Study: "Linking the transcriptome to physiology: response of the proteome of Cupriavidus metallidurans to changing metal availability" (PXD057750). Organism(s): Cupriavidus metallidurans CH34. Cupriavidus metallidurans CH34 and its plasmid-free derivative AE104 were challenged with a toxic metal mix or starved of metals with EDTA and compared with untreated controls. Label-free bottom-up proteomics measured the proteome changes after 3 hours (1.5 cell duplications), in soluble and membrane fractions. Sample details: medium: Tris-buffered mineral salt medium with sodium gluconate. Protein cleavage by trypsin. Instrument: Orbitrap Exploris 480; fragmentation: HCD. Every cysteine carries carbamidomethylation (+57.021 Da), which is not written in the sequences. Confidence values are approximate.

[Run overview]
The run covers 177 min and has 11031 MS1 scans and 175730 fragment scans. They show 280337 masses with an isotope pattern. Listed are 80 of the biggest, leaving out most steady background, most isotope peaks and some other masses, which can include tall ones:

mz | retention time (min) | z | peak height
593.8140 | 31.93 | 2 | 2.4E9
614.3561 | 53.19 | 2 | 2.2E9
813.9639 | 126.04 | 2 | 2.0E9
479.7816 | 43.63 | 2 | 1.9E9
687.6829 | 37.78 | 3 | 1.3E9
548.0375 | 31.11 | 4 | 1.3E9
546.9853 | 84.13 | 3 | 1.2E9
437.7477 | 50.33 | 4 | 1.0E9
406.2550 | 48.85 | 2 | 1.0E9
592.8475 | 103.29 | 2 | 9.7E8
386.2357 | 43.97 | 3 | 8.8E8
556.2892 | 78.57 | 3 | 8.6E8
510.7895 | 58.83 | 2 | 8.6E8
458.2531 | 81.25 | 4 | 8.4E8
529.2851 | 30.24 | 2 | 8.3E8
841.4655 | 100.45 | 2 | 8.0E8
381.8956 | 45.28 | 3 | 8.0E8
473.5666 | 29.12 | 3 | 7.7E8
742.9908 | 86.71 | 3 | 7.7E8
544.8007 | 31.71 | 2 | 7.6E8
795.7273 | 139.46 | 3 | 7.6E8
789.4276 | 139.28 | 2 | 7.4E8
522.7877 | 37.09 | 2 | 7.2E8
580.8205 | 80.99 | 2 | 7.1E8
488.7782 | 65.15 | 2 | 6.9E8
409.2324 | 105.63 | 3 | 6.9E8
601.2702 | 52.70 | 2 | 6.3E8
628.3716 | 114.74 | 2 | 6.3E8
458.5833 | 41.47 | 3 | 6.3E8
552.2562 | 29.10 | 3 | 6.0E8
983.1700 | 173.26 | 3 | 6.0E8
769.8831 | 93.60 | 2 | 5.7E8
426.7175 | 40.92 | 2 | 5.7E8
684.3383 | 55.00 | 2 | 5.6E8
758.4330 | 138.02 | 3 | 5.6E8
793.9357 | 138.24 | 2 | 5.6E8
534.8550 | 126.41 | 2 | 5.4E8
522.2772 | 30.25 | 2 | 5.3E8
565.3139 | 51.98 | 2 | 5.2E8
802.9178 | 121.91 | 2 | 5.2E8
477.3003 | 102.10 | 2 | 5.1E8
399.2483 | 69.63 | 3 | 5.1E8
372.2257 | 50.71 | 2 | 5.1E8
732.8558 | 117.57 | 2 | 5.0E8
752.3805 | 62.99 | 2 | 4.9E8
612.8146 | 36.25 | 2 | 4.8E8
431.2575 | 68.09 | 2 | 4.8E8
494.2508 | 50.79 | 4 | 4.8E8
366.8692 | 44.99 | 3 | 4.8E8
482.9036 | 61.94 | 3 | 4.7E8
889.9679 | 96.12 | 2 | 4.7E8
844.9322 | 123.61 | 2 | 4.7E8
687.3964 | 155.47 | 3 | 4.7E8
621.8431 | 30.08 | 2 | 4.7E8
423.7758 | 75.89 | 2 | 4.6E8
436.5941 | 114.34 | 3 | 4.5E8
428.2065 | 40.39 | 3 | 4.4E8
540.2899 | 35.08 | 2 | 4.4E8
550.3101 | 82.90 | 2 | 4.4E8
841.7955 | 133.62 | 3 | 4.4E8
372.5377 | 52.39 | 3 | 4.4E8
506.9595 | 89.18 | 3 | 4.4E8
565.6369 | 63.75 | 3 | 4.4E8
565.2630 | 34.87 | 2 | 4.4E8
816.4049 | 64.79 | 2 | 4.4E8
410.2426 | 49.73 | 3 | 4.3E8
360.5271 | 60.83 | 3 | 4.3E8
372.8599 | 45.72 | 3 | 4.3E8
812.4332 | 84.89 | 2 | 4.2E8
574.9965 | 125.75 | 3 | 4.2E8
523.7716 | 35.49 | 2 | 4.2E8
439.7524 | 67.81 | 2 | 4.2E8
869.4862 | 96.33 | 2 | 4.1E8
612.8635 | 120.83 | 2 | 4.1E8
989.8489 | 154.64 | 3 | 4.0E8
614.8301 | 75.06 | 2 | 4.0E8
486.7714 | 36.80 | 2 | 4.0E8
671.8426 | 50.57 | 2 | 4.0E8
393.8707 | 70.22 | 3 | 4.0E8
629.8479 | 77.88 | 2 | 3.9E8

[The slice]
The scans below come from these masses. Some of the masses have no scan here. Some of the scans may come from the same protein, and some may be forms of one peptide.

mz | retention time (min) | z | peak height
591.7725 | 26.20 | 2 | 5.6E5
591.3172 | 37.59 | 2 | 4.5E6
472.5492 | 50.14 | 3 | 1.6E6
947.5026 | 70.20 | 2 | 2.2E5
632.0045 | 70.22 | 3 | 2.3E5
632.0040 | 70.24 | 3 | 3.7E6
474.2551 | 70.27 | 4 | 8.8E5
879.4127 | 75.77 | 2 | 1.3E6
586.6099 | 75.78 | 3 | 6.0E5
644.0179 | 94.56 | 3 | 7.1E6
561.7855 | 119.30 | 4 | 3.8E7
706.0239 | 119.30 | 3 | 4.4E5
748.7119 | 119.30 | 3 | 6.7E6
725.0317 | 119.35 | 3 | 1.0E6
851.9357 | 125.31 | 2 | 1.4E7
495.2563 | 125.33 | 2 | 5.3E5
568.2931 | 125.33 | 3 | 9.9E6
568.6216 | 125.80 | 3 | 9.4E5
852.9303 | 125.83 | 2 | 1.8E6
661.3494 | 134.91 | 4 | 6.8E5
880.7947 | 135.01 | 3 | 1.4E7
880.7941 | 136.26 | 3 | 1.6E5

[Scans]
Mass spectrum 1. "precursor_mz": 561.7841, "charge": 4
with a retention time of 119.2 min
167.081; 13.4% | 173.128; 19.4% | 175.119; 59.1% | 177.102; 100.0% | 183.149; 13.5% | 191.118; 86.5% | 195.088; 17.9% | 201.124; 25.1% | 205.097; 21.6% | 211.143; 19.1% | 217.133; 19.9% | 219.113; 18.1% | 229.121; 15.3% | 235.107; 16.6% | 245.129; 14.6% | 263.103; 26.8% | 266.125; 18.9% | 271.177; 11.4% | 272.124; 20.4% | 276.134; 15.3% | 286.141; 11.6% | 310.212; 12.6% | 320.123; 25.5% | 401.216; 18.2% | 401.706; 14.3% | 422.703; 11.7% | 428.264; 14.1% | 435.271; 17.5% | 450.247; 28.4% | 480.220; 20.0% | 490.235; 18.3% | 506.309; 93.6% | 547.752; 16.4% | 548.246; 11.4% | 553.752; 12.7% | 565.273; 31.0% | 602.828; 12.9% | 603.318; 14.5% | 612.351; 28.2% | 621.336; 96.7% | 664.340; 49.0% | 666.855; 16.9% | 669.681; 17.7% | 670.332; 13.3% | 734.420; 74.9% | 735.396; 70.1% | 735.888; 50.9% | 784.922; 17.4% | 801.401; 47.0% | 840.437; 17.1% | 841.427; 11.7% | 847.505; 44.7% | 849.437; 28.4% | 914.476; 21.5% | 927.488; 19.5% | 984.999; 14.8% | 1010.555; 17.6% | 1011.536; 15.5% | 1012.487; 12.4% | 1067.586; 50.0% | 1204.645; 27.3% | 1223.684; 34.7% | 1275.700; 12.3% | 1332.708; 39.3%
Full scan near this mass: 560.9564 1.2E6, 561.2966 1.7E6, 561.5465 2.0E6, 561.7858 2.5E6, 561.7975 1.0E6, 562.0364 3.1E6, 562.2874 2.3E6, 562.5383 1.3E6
Fragment assignments: y(1) (175.119), GF-CO internal (177.102), AF-CO internal (191.118), HG internal (195.088), VE-CO internal (201.124), GF internal (205.097), AF internal (219.113), VE internal (229.121), FD-CO internal (235.107), FD internal (263.103), HGA internal (266.125), y(2)-NH3 (271.177), DGV internal (272.124), b(3) (276.134), GVE internal (286.141), GFD internal (320.123), y(3) (435.271), y(4) (506.309), y(10)^2+ (602.828), y(5)-H2O (603.318), y(5) (621.336), y(12)^2+ (666.855), y(6) (734.420), y(14)^2+ (784.922), y(15)-H2O^2+ (840.437), y(7) (847.505), y(15)^2+ (849.437), y(17)^2+ (927.488), y(18)^2+ (984.999), y(8) (1010.555), y(9) (1067.586), y(10) (1204.645), y(11) (1275.700), y(12) (1332.708)
Likeliest peptide: AGFDGVEVHGAHGYLLDAFLR [secure]
Source protein: N-ethylmaleimide reductase, FMN-linked (nemA, Q1LFV6)

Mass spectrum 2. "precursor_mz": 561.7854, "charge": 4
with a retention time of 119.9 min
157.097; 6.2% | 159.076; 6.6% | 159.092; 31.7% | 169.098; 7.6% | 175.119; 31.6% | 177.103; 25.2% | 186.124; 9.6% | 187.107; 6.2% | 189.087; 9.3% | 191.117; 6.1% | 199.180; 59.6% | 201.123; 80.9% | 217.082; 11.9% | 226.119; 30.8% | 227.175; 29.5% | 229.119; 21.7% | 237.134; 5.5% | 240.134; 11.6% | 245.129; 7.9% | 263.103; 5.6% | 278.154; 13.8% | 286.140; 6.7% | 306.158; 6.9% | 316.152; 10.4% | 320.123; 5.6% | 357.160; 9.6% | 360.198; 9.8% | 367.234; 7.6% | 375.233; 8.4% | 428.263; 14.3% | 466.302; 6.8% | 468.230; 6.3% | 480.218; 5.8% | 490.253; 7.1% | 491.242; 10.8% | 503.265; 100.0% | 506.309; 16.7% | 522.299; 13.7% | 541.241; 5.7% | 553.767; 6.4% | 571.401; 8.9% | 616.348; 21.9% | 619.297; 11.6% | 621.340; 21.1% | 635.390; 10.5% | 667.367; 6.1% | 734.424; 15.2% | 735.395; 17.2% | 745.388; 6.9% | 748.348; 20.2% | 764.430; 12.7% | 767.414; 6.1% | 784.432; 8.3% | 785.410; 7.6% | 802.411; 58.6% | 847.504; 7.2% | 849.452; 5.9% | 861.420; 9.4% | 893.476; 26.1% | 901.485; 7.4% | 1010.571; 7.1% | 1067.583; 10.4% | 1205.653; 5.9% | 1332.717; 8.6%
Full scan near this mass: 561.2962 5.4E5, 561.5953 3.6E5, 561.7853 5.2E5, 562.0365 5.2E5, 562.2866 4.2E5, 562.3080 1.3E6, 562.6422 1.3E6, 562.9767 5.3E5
The same precursor as scan 1. The peaks in common include scan 1's y(4), y(5), y(6), y(7), y(8), y(9), y(12) and y(15)^2+.
Fragment assignments: y(1) (175.119), y(4) (506.309), y(5) (621.340), y(6) (734.424), y(13)^2+ (735.395), y(7) (847.504), y(15)^2+ (849.452), y(8) (1010.571), y(9) (1067.583), y(12) (1332.717)
Likeliest peptide: AGFDGVEVHGAHGYLLDAFLR [probable]
Source protein: N-ethylmaleimide reductase, FMN-linked (nemA, Q1LFV6)
Probable second peptide in the scan: SEVMMPFLEQMGQR (3+, m/z 561.60): b(2) (217.082), b(3) (316.152), y(3) (360.198), y(4) (491.242), y(5) (619.297), y(6) (748.348)

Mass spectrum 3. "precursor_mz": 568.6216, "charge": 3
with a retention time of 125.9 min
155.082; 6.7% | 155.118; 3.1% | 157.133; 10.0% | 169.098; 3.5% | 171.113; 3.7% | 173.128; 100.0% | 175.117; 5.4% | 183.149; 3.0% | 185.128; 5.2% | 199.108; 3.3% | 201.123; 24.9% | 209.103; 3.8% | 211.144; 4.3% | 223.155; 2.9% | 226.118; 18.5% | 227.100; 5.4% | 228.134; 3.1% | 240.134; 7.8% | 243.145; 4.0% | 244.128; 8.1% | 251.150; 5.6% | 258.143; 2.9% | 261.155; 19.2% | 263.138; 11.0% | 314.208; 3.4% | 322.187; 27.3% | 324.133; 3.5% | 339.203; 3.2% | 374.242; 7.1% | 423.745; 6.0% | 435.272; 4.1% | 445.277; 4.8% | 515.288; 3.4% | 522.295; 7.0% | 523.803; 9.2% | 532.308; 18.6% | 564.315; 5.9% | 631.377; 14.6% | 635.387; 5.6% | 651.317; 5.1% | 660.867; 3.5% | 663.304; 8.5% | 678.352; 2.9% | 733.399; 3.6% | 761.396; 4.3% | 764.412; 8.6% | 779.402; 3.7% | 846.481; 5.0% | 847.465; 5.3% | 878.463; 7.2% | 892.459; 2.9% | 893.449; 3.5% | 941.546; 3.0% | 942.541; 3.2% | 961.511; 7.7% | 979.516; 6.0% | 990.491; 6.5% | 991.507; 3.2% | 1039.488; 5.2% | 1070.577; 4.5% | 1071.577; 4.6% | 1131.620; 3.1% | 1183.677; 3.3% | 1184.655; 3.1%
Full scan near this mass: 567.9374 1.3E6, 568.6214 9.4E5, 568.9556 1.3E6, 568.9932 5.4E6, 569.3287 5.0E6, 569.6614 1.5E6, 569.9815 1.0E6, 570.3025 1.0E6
Fragment assignments: a(2) (157.133), y(1) (175.117), b(2) (185.128), y(2) (322.187), y(5) (651.317), y(7) (893.449), y(8) (990.491)
Likeliest peptide: ALEASEIPEIVN[Deamidated]DFR [outside chance]
Source protein: N-ethylmaleimide reductase, FMN-linked (nemA, Q1LFV6), if the peptide is right

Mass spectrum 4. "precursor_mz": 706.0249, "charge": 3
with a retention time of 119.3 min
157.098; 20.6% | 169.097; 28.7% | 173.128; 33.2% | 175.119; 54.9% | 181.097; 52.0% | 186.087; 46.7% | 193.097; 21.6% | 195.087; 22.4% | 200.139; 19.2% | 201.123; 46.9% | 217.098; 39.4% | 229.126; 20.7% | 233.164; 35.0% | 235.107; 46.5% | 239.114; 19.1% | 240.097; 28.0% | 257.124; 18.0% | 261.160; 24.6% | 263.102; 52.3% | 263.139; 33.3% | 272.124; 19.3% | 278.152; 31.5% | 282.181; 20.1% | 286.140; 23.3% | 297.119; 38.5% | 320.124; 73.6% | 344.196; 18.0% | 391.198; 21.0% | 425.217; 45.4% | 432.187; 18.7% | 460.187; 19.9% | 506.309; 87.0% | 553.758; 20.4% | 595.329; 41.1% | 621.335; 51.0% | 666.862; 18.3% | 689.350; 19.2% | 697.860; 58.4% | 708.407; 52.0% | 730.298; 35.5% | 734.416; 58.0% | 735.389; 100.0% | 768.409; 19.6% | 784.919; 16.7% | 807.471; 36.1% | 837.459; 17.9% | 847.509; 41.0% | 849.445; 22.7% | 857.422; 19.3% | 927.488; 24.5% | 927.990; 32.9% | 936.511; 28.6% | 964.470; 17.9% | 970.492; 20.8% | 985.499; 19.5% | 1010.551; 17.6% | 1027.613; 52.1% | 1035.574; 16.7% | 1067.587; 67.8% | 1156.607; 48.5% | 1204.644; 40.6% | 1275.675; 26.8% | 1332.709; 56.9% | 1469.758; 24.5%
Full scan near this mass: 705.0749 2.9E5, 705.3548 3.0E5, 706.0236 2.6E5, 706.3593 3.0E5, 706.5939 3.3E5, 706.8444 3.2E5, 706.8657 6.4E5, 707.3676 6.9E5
Compared with scan 1, this peptide measures about 128.05 Da lighter. The two peak together, so the shorter may have broken off the longer in the ion source. Shared peaks include scan 1's y(9), y(10), y(11), y(12), y(12)^2+, y(14)^2+, y(15)^2+ and y(17)^2+.
Fragment assignments: GV internal (157.098), y(1) (175.119), HG internal (195.087), FL-CO internal (233.164), a(2) (235.107), FL internal (261.160), b(2) (263.102), DGV internal (272.124), GVE internal (286.140), b(3) (320.124), y(4) (506.309), b(11)^2+ (553.758), y(5) (621.335), y(12)^2+ (666.862), y(6) (734.416), y(13)^2+ (735.389), y(14)^2+ (784.919), y(7) (847.509), y(15)^2+ (849.445), y(17)^2+ (927.488), y(17)^2+ isotope (927.990), y(8) (1010.551), y(9) (1067.587), y(10) (1204.644), y(11) (1275.675), y(12) (1332.709), y(13) (1469.758)
Likeliest peptide: FDGVEVHGAHGYLLDAFLR [secure]
Source protein: N-ethylmaleimide reductase, FMN-linked (nemA, Q1LFV6)

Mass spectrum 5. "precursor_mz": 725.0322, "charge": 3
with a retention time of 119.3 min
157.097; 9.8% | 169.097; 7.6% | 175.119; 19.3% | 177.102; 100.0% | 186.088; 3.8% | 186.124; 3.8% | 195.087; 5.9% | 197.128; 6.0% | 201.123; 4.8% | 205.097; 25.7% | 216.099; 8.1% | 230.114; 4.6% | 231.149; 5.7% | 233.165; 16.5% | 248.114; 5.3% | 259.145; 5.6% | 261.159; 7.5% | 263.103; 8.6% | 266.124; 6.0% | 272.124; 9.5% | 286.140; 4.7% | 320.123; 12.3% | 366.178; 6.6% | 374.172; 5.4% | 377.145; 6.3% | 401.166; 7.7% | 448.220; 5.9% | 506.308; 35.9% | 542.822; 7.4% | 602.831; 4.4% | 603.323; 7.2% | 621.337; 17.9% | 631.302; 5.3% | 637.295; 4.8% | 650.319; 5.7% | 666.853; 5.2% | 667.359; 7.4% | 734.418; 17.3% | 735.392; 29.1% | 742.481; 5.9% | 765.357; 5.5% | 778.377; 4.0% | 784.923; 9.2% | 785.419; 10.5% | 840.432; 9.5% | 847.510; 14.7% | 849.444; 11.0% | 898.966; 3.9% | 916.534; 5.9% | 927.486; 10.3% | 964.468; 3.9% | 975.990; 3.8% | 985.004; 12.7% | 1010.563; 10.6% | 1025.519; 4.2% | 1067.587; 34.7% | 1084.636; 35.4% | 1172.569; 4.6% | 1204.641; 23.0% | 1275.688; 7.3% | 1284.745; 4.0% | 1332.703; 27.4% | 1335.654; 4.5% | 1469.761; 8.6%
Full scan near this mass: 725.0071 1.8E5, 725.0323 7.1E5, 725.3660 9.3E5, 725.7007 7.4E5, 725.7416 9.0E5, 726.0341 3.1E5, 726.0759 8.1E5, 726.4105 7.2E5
Against scan 4, this peptide measures about 57.02 Da heavier. Recurring here: that scan's y(11), y(12), y(12)^2+, y(13), y(13)^2+, y(14)^2+, y(15)^2+ and y(17)^2+. Shifted by that mass: scan 4's b(2) to 320.123 (b(3) here), b(3) to 377.145 (b(4) here).
Fragment assignments: GV internal (157.097), y(1) (175.119), a(2) (177.102), HG internal (195.087), b(2) (205.097), FL-CO internal (233.165), FL internal (261.159), FD internal (263.103), HGA internal (266.124), DGV internal (272.124), GVE internal (286.140), b(3) (320.123), EVH internal (366.178), b(4) (377.145), DGVE internal (401.166), y(4) (506.308), y(10)^2+ (602.831), y(5)-H2O (603.323), y(5) (621.337), y(12)^2+ (666.853), y(12)^2+ isotope (667.359), y(6) (734.418), y(13)^2+ (735.392), y(14)^2+ (784.923), y(14)^2+ isotope (785.419), y(15)-H2O^2+ (840.432), y(7) (847.510), y(15)^2+ (849.444), y(16)^2+ (898.966), y(17)^2+ (927.486), y(18)-H2O^2+ (975.990), y(18)^2+ (985.004), y(8) (1010.563), y(9) (1067.587), y(10) (1204.641), y(11) (1275.688), y(12) (1332.703), y(13) (1469.761)
Likeliest peptide: GFDGVEVHGAHGYLLDAFLR [secure]
Source protein: N-ethylmaleimide reductase, FMN-linked (nemA, Q1LFV6)

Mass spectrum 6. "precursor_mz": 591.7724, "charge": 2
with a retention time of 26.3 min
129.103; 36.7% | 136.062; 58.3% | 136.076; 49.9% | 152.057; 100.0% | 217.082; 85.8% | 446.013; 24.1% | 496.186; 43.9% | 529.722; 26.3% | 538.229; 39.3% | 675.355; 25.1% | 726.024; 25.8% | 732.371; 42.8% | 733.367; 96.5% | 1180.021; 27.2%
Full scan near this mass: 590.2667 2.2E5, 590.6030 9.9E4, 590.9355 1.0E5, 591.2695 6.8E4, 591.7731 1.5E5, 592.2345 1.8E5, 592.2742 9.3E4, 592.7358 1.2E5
Fragment assignments: Imm-Y (136.076), b(2) (217.082), y(6) (675.355), y(7) (732.371)
Likeliest peptide: TDAYGGSIENR [probable]
Source protein: N-ethylmaleimide reductase, FMN-linked (nemA, Q1LFV6)

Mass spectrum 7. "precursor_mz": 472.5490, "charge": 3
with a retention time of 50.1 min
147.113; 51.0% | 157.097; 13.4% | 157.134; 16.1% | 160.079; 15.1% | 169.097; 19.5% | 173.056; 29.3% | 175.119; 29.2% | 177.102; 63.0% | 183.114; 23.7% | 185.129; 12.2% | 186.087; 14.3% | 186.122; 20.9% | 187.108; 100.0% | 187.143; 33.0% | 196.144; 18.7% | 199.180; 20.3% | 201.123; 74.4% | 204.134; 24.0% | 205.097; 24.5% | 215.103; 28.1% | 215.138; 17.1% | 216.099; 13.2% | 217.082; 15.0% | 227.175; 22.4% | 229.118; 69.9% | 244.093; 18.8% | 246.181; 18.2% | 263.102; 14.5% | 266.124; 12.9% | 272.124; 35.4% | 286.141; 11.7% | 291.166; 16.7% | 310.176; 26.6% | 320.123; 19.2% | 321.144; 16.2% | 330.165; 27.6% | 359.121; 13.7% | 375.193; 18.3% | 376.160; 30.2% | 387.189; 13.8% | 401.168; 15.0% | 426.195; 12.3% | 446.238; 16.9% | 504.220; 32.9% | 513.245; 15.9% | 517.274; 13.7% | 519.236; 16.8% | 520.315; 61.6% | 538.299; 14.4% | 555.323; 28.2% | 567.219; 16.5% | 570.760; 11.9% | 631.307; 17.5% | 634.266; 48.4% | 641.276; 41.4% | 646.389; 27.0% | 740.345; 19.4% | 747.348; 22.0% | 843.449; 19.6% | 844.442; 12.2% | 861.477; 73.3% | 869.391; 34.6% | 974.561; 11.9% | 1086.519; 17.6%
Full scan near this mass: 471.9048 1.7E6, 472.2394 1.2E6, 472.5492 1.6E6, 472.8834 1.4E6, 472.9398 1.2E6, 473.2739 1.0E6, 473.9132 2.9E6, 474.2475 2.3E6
Compared with scan 1, this peptide measures about 828.48 Da lighter. Moved by the same mass, divided by the ion's charge: scan 1's y(10) to 376.160 (y(3) here), y(12) to 504.220 (y(5) here), y(17)^2+ to 513.245 (y(10)^2+ here), y(18)^2+ to 570.760 (y(11)^2+ here).
Fragment assignments: y(6)^2+ (321.144), y(3) (376.160), y(8)-H2O^2+ (426.195), y(5) (504.220), y(10)^2+ (513.245), y(11)^2+ (570.760), y(6) (641.276), y(7) (740.345), y(8) (869.391)
Likeliest peptide: AGFDGVEVHGAHGY [probable]
Source protein: N-ethylmaleimide reductase, FMN-linked (nemA, Q1LFV6)

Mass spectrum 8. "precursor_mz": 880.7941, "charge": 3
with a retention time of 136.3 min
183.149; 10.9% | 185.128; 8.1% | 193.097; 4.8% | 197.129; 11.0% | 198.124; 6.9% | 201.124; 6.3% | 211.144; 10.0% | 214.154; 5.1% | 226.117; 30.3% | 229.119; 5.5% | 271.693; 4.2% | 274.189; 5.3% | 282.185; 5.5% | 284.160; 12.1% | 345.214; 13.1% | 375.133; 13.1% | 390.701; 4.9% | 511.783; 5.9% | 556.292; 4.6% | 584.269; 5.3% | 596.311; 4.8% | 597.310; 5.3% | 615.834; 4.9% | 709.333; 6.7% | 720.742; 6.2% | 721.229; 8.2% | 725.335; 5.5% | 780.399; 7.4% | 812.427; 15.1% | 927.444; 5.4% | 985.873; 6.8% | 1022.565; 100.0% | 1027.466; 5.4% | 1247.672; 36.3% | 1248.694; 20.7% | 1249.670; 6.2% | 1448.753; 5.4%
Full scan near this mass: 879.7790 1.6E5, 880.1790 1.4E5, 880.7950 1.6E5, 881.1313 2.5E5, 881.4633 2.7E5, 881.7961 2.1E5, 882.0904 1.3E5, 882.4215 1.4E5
Fragment assignments: PL-CO internal (183.149), b(2) (185.128), PV internal (197.129), PQ-CO internal (198.124), VE-CO internal (201.124), PL internal (211.144), PQ internal (226.117), VE internal (229.119), y(2) (274.189), b(3) (282.185), PVS internal (284.160), y(8)^2+ (511.783), y(10)-NH3^2+ (615.834), y(13)-H2O^2+ (780.399), y(6) (812.427), y(8) (1022.565), y(10) (1247.672), y(12) (1448.753)
Likeliest peptide: LAPVSPVNDAVESNPQPLFEYVVR [probable]
Source protein: N-ethylmaleimide reductase, FMN-linked (nemA, Q1LFV6)

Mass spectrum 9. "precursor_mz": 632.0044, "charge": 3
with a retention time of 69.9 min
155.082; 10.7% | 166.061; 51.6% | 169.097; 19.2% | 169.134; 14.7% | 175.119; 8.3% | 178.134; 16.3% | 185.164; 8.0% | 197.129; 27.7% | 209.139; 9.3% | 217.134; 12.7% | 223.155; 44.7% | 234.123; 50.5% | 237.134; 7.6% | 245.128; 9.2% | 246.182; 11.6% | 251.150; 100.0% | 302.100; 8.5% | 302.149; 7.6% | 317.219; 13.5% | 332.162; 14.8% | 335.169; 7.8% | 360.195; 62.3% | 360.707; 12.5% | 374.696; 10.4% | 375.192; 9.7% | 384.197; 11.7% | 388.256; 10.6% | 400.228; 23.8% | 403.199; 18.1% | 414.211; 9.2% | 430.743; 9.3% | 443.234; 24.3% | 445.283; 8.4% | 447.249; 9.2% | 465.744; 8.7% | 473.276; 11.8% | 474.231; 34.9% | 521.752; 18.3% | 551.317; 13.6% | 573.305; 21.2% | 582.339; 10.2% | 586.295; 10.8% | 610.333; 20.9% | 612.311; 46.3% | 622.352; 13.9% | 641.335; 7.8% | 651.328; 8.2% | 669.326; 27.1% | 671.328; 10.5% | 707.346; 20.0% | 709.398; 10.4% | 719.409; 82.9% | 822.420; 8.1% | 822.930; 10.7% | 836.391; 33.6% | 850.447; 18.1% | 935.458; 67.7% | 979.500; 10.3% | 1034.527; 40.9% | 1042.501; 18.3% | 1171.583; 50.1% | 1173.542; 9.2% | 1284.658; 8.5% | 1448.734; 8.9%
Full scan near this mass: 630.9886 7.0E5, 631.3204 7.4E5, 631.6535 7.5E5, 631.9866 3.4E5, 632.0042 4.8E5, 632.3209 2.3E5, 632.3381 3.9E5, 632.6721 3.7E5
Fragment assignments: y(1) (175.119), a(2) (223.155), b(2) (251.150), YIH internal (414.211), b(7)^2+ (430.743), PVYI internal (473.276), a(5) (582.339), y(11)^2+ (586.295), b(5) (610.333), y(7) (707.346), PVYIHV internal (709.398), y(8) (836.391), y(9) (935.458), y(10) (1034.527), y(11) (1171.583), y(12) (1284.658)
Likeliest peptide: LHPVYIHVVEGYTGGPR [secure]
Source protein: N-ethylmaleimide reductase, FMN-linked (nemA, Q1LFV6)

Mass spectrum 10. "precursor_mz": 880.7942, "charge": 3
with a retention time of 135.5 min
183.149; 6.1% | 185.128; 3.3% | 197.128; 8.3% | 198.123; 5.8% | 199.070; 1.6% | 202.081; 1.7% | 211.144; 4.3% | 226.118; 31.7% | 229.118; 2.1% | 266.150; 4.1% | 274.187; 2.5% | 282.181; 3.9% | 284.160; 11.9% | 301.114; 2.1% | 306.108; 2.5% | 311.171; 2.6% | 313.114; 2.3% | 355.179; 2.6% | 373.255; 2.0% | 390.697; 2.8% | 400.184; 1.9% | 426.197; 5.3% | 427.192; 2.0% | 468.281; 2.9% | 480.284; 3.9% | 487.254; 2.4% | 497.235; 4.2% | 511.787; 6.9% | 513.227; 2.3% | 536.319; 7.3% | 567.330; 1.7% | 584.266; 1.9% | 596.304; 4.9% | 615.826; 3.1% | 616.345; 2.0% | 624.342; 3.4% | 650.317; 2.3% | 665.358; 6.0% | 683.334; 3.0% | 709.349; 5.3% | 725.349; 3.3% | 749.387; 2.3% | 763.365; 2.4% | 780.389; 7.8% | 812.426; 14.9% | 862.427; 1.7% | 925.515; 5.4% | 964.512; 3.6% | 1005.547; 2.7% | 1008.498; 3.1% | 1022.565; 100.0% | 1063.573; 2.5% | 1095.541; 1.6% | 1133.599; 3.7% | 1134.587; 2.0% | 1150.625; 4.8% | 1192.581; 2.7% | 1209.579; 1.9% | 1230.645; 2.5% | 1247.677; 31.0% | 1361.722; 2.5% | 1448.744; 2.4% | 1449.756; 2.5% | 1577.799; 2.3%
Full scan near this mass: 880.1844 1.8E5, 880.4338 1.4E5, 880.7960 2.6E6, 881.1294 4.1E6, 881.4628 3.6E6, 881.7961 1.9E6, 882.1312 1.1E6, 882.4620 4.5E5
Same precursor as scan 8. The peaks in common include that scan's b(2), b(3), y(2), y(6), y(8), y(8)^2+, y(10) and y(12).
Fragment assignments: PL-CO internal (183.149), b(2) (185.128), PV internal (197.128), PQ-CO internal (198.123), SN internal (202.081), PL internal (211.144), PQ internal (226.118), VE internal (229.118), PVS-H2O internal (266.150), y(2) (274.187), b(3) (282.181), PVS internal (284.160), NDA internal (301.114), PVN internal (311.171), y(3) (373.255), VNDA internal (400.184), PVND internal (426.197), SNPQ internal (427.192), b(5) (468.281), PVSPV internal (480.284), PLFE internal (487.254), PVNDA internal (497.235), y(8)^2+ (511.787), y(4) (536.319), PVNDAV internal (596.304), y(10)-NH3^2+ (615.826), y(10)^2+ (624.342), PLFEY internal (650.317), y(5) (665.358), PLFEYV internal (749.387), y(13)-H2O^2+ (780.389), y(6) (812.426), y(7) (925.515), b(10) (964.512), y(8)-NH3 (1005.547), y(8) (1022.565), b(11) (1063.573), y(9)-NH3 (1133.599), y(9) (1150.625), y(10)-NH3 (1230.645), y(10) (1247.677), y(11) (1361.722), y(12) (1448.744), y(12) isotope (1449.756), y(13) (1577.799)
Likeliest peptide: LAPVSPVNDAVESNPQPLFEYVVR [secure]
Source protein: N-ethylmaleimide reductase, FMN-linked (nemA, Q1LFV6)

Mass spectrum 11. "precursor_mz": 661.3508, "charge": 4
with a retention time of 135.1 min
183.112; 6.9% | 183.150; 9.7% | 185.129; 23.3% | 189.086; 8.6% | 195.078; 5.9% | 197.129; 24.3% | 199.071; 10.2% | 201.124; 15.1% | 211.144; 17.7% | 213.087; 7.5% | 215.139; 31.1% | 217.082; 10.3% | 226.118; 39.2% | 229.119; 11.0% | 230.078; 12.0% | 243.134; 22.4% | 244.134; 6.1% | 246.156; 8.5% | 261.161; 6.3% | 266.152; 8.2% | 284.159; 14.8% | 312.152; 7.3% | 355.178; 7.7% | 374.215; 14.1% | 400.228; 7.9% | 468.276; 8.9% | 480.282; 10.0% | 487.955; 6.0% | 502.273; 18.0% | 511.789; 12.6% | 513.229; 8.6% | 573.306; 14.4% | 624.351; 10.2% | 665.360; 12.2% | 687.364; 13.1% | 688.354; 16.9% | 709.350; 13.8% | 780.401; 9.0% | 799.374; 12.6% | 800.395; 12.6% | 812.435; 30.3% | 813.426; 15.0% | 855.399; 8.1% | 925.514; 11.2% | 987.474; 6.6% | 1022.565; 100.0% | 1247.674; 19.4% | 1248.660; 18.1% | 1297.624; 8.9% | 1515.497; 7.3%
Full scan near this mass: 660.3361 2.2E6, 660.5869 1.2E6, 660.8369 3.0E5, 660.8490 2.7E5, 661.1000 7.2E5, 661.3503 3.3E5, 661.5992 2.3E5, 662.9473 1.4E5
Fragment assignments: b(2) (185.129), PVS-H2O internal (266.152), PVS internal (284.159), b(5) (468.276), PVSPV internal (480.282), y(8)^2+ (511.789), y(10)^2+ (624.351), y(5) (665.360), y(13)-H2O^2+ (780.401), y(6) (812.435), y(7) (925.514), y(8) (1022.565), y(10) (1247.674)
Likeliest peptide: LAPVSPVNDAVESNPQPLFEYVVR isolated at M+2 [probable]
Source protein: N-ethylmaleimide reductase, FMN-linked (nemA, Q1LFV6)

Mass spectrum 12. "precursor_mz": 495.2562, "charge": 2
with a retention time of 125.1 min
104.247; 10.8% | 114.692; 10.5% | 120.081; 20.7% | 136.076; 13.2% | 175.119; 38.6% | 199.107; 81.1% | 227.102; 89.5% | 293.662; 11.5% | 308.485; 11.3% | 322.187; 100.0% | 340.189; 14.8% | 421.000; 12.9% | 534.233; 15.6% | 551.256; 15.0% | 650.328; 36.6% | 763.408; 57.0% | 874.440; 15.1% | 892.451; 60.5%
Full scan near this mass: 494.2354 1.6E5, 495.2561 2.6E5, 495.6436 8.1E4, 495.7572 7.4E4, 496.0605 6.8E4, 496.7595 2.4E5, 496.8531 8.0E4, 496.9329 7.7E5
Fragment assignments: Imm-F (120.081), y(1) (175.119), a(2) (199.107), b(2) (227.102), y(2) (322.187), b(3) (340.189), y(4)-NH3 (534.233), y(4) (551.256), y(5) (650.328), y(6) (763.408), y(7)-H2O (874.440), y(7) (892.451)
Likeliest peptide: PEIVNDFR [secure]
Source protein: N-ethylmaleimide reductase, FMN-linked (nemA, Q1LFV6)

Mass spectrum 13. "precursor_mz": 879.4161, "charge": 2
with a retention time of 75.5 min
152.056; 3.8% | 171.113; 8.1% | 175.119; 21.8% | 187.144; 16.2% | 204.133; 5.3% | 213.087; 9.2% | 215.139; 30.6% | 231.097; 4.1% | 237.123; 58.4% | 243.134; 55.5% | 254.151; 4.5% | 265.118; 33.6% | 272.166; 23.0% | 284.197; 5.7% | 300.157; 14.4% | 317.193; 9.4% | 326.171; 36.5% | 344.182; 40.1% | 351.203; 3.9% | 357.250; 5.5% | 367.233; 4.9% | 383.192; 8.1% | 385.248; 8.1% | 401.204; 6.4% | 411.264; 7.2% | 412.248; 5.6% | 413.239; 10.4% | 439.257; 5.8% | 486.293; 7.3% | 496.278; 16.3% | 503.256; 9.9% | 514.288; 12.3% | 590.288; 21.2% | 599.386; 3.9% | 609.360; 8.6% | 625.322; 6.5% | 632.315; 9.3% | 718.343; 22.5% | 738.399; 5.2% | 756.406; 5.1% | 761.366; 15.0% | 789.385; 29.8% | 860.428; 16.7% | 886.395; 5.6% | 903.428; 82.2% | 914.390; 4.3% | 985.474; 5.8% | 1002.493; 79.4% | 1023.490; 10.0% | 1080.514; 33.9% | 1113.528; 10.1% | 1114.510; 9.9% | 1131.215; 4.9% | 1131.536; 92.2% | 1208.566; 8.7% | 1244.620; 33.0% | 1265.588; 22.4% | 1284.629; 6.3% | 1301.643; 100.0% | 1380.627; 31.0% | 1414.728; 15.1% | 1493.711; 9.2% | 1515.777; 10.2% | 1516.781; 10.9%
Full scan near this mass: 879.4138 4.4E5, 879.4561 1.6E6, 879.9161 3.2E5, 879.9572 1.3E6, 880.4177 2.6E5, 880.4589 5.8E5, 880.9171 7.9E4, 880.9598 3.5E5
Fragment assignments: y(1) (175.119), a(2) (237.123), b(2) (265.118), y(3) (385.248), y(5) (632.315), y(6) (761.366), y(7) (860.428), y(8) (1023.490), y(9) (1080.514), y(10) (1208.566), y(11) (1265.588), y(12) (1380.627), y(13) (1493.711)
Likeliest peptide: TYIN[Deamidated]GQGYVECSLPR [probable]
Source protein: N-ethylmaleimide reductase, FMN-linked (nemA, Q1LFV6)

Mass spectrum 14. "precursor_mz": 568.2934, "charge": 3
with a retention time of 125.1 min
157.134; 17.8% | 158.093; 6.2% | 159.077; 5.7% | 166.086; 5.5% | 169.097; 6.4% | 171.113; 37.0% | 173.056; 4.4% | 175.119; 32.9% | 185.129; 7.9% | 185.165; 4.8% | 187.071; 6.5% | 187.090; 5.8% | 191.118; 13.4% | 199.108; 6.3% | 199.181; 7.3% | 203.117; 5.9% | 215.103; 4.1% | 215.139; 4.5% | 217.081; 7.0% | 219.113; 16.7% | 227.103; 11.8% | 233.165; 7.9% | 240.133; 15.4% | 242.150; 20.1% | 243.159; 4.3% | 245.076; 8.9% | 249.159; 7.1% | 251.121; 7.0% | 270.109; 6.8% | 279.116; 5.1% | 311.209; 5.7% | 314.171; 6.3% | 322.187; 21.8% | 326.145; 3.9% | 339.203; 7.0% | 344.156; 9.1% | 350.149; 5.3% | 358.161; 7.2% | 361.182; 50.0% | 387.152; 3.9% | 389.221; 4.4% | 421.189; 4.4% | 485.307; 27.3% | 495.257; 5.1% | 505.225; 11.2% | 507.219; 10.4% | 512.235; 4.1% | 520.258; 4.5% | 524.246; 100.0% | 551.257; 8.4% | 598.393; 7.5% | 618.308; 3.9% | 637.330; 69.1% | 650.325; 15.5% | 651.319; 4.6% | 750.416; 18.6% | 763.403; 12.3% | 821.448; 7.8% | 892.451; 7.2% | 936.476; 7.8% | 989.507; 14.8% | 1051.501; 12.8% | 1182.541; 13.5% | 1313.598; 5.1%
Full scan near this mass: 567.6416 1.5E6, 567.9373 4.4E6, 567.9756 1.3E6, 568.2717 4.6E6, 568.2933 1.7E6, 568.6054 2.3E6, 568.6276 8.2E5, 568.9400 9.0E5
Compared with scan 12, this peptide measures about 713.36 Da heavier. The two peak together, so the shorter may have broken off the longer in the ion source. The peaks in common include that scan's y(1), y(2), y(4), y(5), y(6) and y(7).
Fragment assignments: a(2) (157.134), y(1)-NH3 (158.093), y(1) (175.119), b(2) (185.129), y(3)^2+ (219.113), b(3) (314.171), y(2) (322.187), y(8)^2+ (495.257), y(4) (551.257), y(5) (650.325), y(11)-NH3^2+ (651.319), y(6) (763.403), y(7) (892.451), y(8) (989.507)
Likeliest peptide: ALEASEIPEIVNDFR [secure]
Source protein: N-ethylmaleimide reductase, FMN-linked (nemA, Q1LFV6)
Probable second peptide in the scan: AVAFMMDDALLYGER (3+, m/z 567.94): b(2) (171.113), b(3) (242.150), y(3) (361.182), b(4) (389.221), b(5) (520.258), y(4) (524.246), y(5) (637.330), y(6) (750.416), y(7) (821.448), y(8) (936.476), y(9) (1051.501), y(10) (1182.541)

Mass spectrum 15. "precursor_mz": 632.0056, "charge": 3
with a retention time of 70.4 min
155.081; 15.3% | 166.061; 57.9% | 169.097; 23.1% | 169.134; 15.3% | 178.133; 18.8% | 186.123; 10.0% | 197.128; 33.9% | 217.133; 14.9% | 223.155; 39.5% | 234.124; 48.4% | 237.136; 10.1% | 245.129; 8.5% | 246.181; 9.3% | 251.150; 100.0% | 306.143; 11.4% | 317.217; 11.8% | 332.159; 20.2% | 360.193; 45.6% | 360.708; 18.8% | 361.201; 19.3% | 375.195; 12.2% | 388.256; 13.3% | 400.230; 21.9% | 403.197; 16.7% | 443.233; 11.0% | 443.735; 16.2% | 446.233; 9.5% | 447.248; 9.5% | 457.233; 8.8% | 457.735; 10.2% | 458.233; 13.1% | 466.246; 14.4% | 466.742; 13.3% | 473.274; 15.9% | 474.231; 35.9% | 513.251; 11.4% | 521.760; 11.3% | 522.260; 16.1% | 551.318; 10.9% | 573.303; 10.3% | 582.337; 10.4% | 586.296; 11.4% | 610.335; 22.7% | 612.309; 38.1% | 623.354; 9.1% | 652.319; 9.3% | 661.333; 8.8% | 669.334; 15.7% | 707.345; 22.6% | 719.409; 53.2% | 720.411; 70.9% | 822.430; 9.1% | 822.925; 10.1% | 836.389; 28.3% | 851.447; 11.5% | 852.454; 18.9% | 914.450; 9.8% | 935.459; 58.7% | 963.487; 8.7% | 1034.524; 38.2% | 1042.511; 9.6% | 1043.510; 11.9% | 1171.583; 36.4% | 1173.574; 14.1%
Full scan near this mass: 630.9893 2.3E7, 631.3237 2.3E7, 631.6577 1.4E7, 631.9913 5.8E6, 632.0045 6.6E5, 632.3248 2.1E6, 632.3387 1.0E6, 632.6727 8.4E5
Same precursor as scan 9 and at about the same time. Shared peaks include scan 9's b(2), b(5), y(7), y(8), y(9), y(10), y(11) and y(11)^2+.
Fragment assignments: a(2) (223.155), b(2) (251.150), PVY internal (360.193), PVYI internal (473.274), a(5) (582.337), y(11)^2+ (586.296), b(5) (610.335), y(7) (707.345), y(15)^2+ (822.430), y(15)^2+ isotope (822.925), y(8) (836.389), b(16)-H2O^2+ (851.447), y(9) (935.459), y(10) (1034.524), y(11) (1171.583)
Likeliest peptide: LHPVYIHVVEGYTGGPR [probable]
Source protein: N-ethylmaleimide reductase, FMN-linked (nemA, Q1LFV6)

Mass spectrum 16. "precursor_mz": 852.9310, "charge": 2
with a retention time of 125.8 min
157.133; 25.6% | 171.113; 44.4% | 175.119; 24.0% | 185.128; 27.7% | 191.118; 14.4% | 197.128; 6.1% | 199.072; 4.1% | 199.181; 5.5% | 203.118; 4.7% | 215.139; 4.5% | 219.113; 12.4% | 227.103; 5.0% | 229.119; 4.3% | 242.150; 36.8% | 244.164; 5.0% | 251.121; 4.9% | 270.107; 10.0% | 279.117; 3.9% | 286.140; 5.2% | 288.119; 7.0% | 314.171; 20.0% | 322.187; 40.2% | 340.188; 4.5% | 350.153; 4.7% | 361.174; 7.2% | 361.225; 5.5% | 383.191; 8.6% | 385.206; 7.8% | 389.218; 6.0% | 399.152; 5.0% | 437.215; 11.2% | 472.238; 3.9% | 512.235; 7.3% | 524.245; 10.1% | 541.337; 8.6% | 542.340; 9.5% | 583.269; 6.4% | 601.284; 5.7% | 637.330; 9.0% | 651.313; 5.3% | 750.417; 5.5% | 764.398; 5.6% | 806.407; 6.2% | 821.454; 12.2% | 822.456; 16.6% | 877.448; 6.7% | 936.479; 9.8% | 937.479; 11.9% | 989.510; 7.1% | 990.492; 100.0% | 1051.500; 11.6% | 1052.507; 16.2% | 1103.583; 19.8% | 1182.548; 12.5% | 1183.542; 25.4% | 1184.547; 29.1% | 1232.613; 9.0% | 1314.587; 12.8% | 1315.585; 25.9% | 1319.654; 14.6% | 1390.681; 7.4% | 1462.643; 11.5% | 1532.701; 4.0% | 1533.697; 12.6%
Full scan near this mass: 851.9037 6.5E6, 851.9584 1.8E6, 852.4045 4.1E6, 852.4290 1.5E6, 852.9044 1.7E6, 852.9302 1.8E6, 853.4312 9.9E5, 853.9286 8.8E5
Fragment assignments: a(2) (157.133), y(1) (175.119), b(2) (185.128), EAS-H2O internal (270.107), EAS internal (288.119), b(3) (314.171), y(2) (322.187), EIP internal (340.188), b(4) (385.206), y(3) (437.215), b(5) (472.238), b(6)-H2O (583.269), b(6) (601.284), y(5) (651.313), y(6) (764.398), y(8) (990.492), y(9) (1103.583), y(10) (1232.613), y(11) (1319.654), y(12) (1390.681)
Likeliest peptide: ALEASEIPEIVN[Deamidated]DFR isolated at M+1 [probable]
Source protein: N-ethylmaleimide reductase, FMN-linked (nemA, Q1LFV6)

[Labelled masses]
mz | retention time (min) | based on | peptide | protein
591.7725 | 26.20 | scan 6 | TDAYGGSIENR | nemA
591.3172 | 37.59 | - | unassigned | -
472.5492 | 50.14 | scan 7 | AGFDGVEVHGAHGY | nemA
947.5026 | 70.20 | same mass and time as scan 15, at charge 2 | LHPVYIHVVEGYTGGPR | nemA
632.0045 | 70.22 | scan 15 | LHPVYIHVVEGYTGGPR | nemA
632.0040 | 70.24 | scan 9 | LHPVYIHVVEGYTGGPR | nemA
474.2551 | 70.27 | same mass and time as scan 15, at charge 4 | LHPVYIHVVEGYTGGPR | nemA
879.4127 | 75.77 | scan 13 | TYIN[Deamidated]GQGYVECSLPR | nemA
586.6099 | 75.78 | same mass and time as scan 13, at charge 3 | TYIN[Deamidated]GQGYVECSLPR | nemA
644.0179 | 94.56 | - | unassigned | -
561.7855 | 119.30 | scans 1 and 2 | AGFDGVEVHGAHGYLLDAFLR | nemA
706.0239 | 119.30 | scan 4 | FDGVEVHGAHGYLLDAFLR | nemA
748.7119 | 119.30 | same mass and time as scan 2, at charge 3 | AGFDGVEVHGAHGYLLDAFLR | nemA
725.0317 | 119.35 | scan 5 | GFDGVEVHGAHGYLLDAFLR | nemA
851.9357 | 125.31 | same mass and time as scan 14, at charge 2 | ALEASEIPEIVNDFR | nemA
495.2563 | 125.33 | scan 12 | PEIVNDFR | nemA
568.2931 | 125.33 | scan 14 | ALEASEIPEIVNDFR | nemA
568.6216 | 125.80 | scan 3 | ALEASEIPEIVN[Deamidated]DFR (only a guess) | nemA, if the peptide is right
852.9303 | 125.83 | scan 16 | ALEASEIPEIVN[Deamidated]DFR isolated at M+1 | nemA
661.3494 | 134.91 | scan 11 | LAPVSPVNDAVESNPQPLFEYVVR isolated at M+2 | nemA
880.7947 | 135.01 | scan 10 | LAPVSPVNDAVESNPQPLFEYVVR | nemA
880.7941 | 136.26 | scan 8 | LAPVSPVNDAVESNPQPLFEYVVR | nemA

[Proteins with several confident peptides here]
- Scans 1, 2, 4, 5, 6, 7, 8, 9, 10, 11, 12, 13, 14, 15 and 16: 10 peptides of N-ethylmaleimide reductase, FMN-linked (nemA, Q1LFV6). These scans cover residues 138-167, 176-196, 203-213, 237-260 and 265-281 of its 369 residues. Scan 3 may belong here too.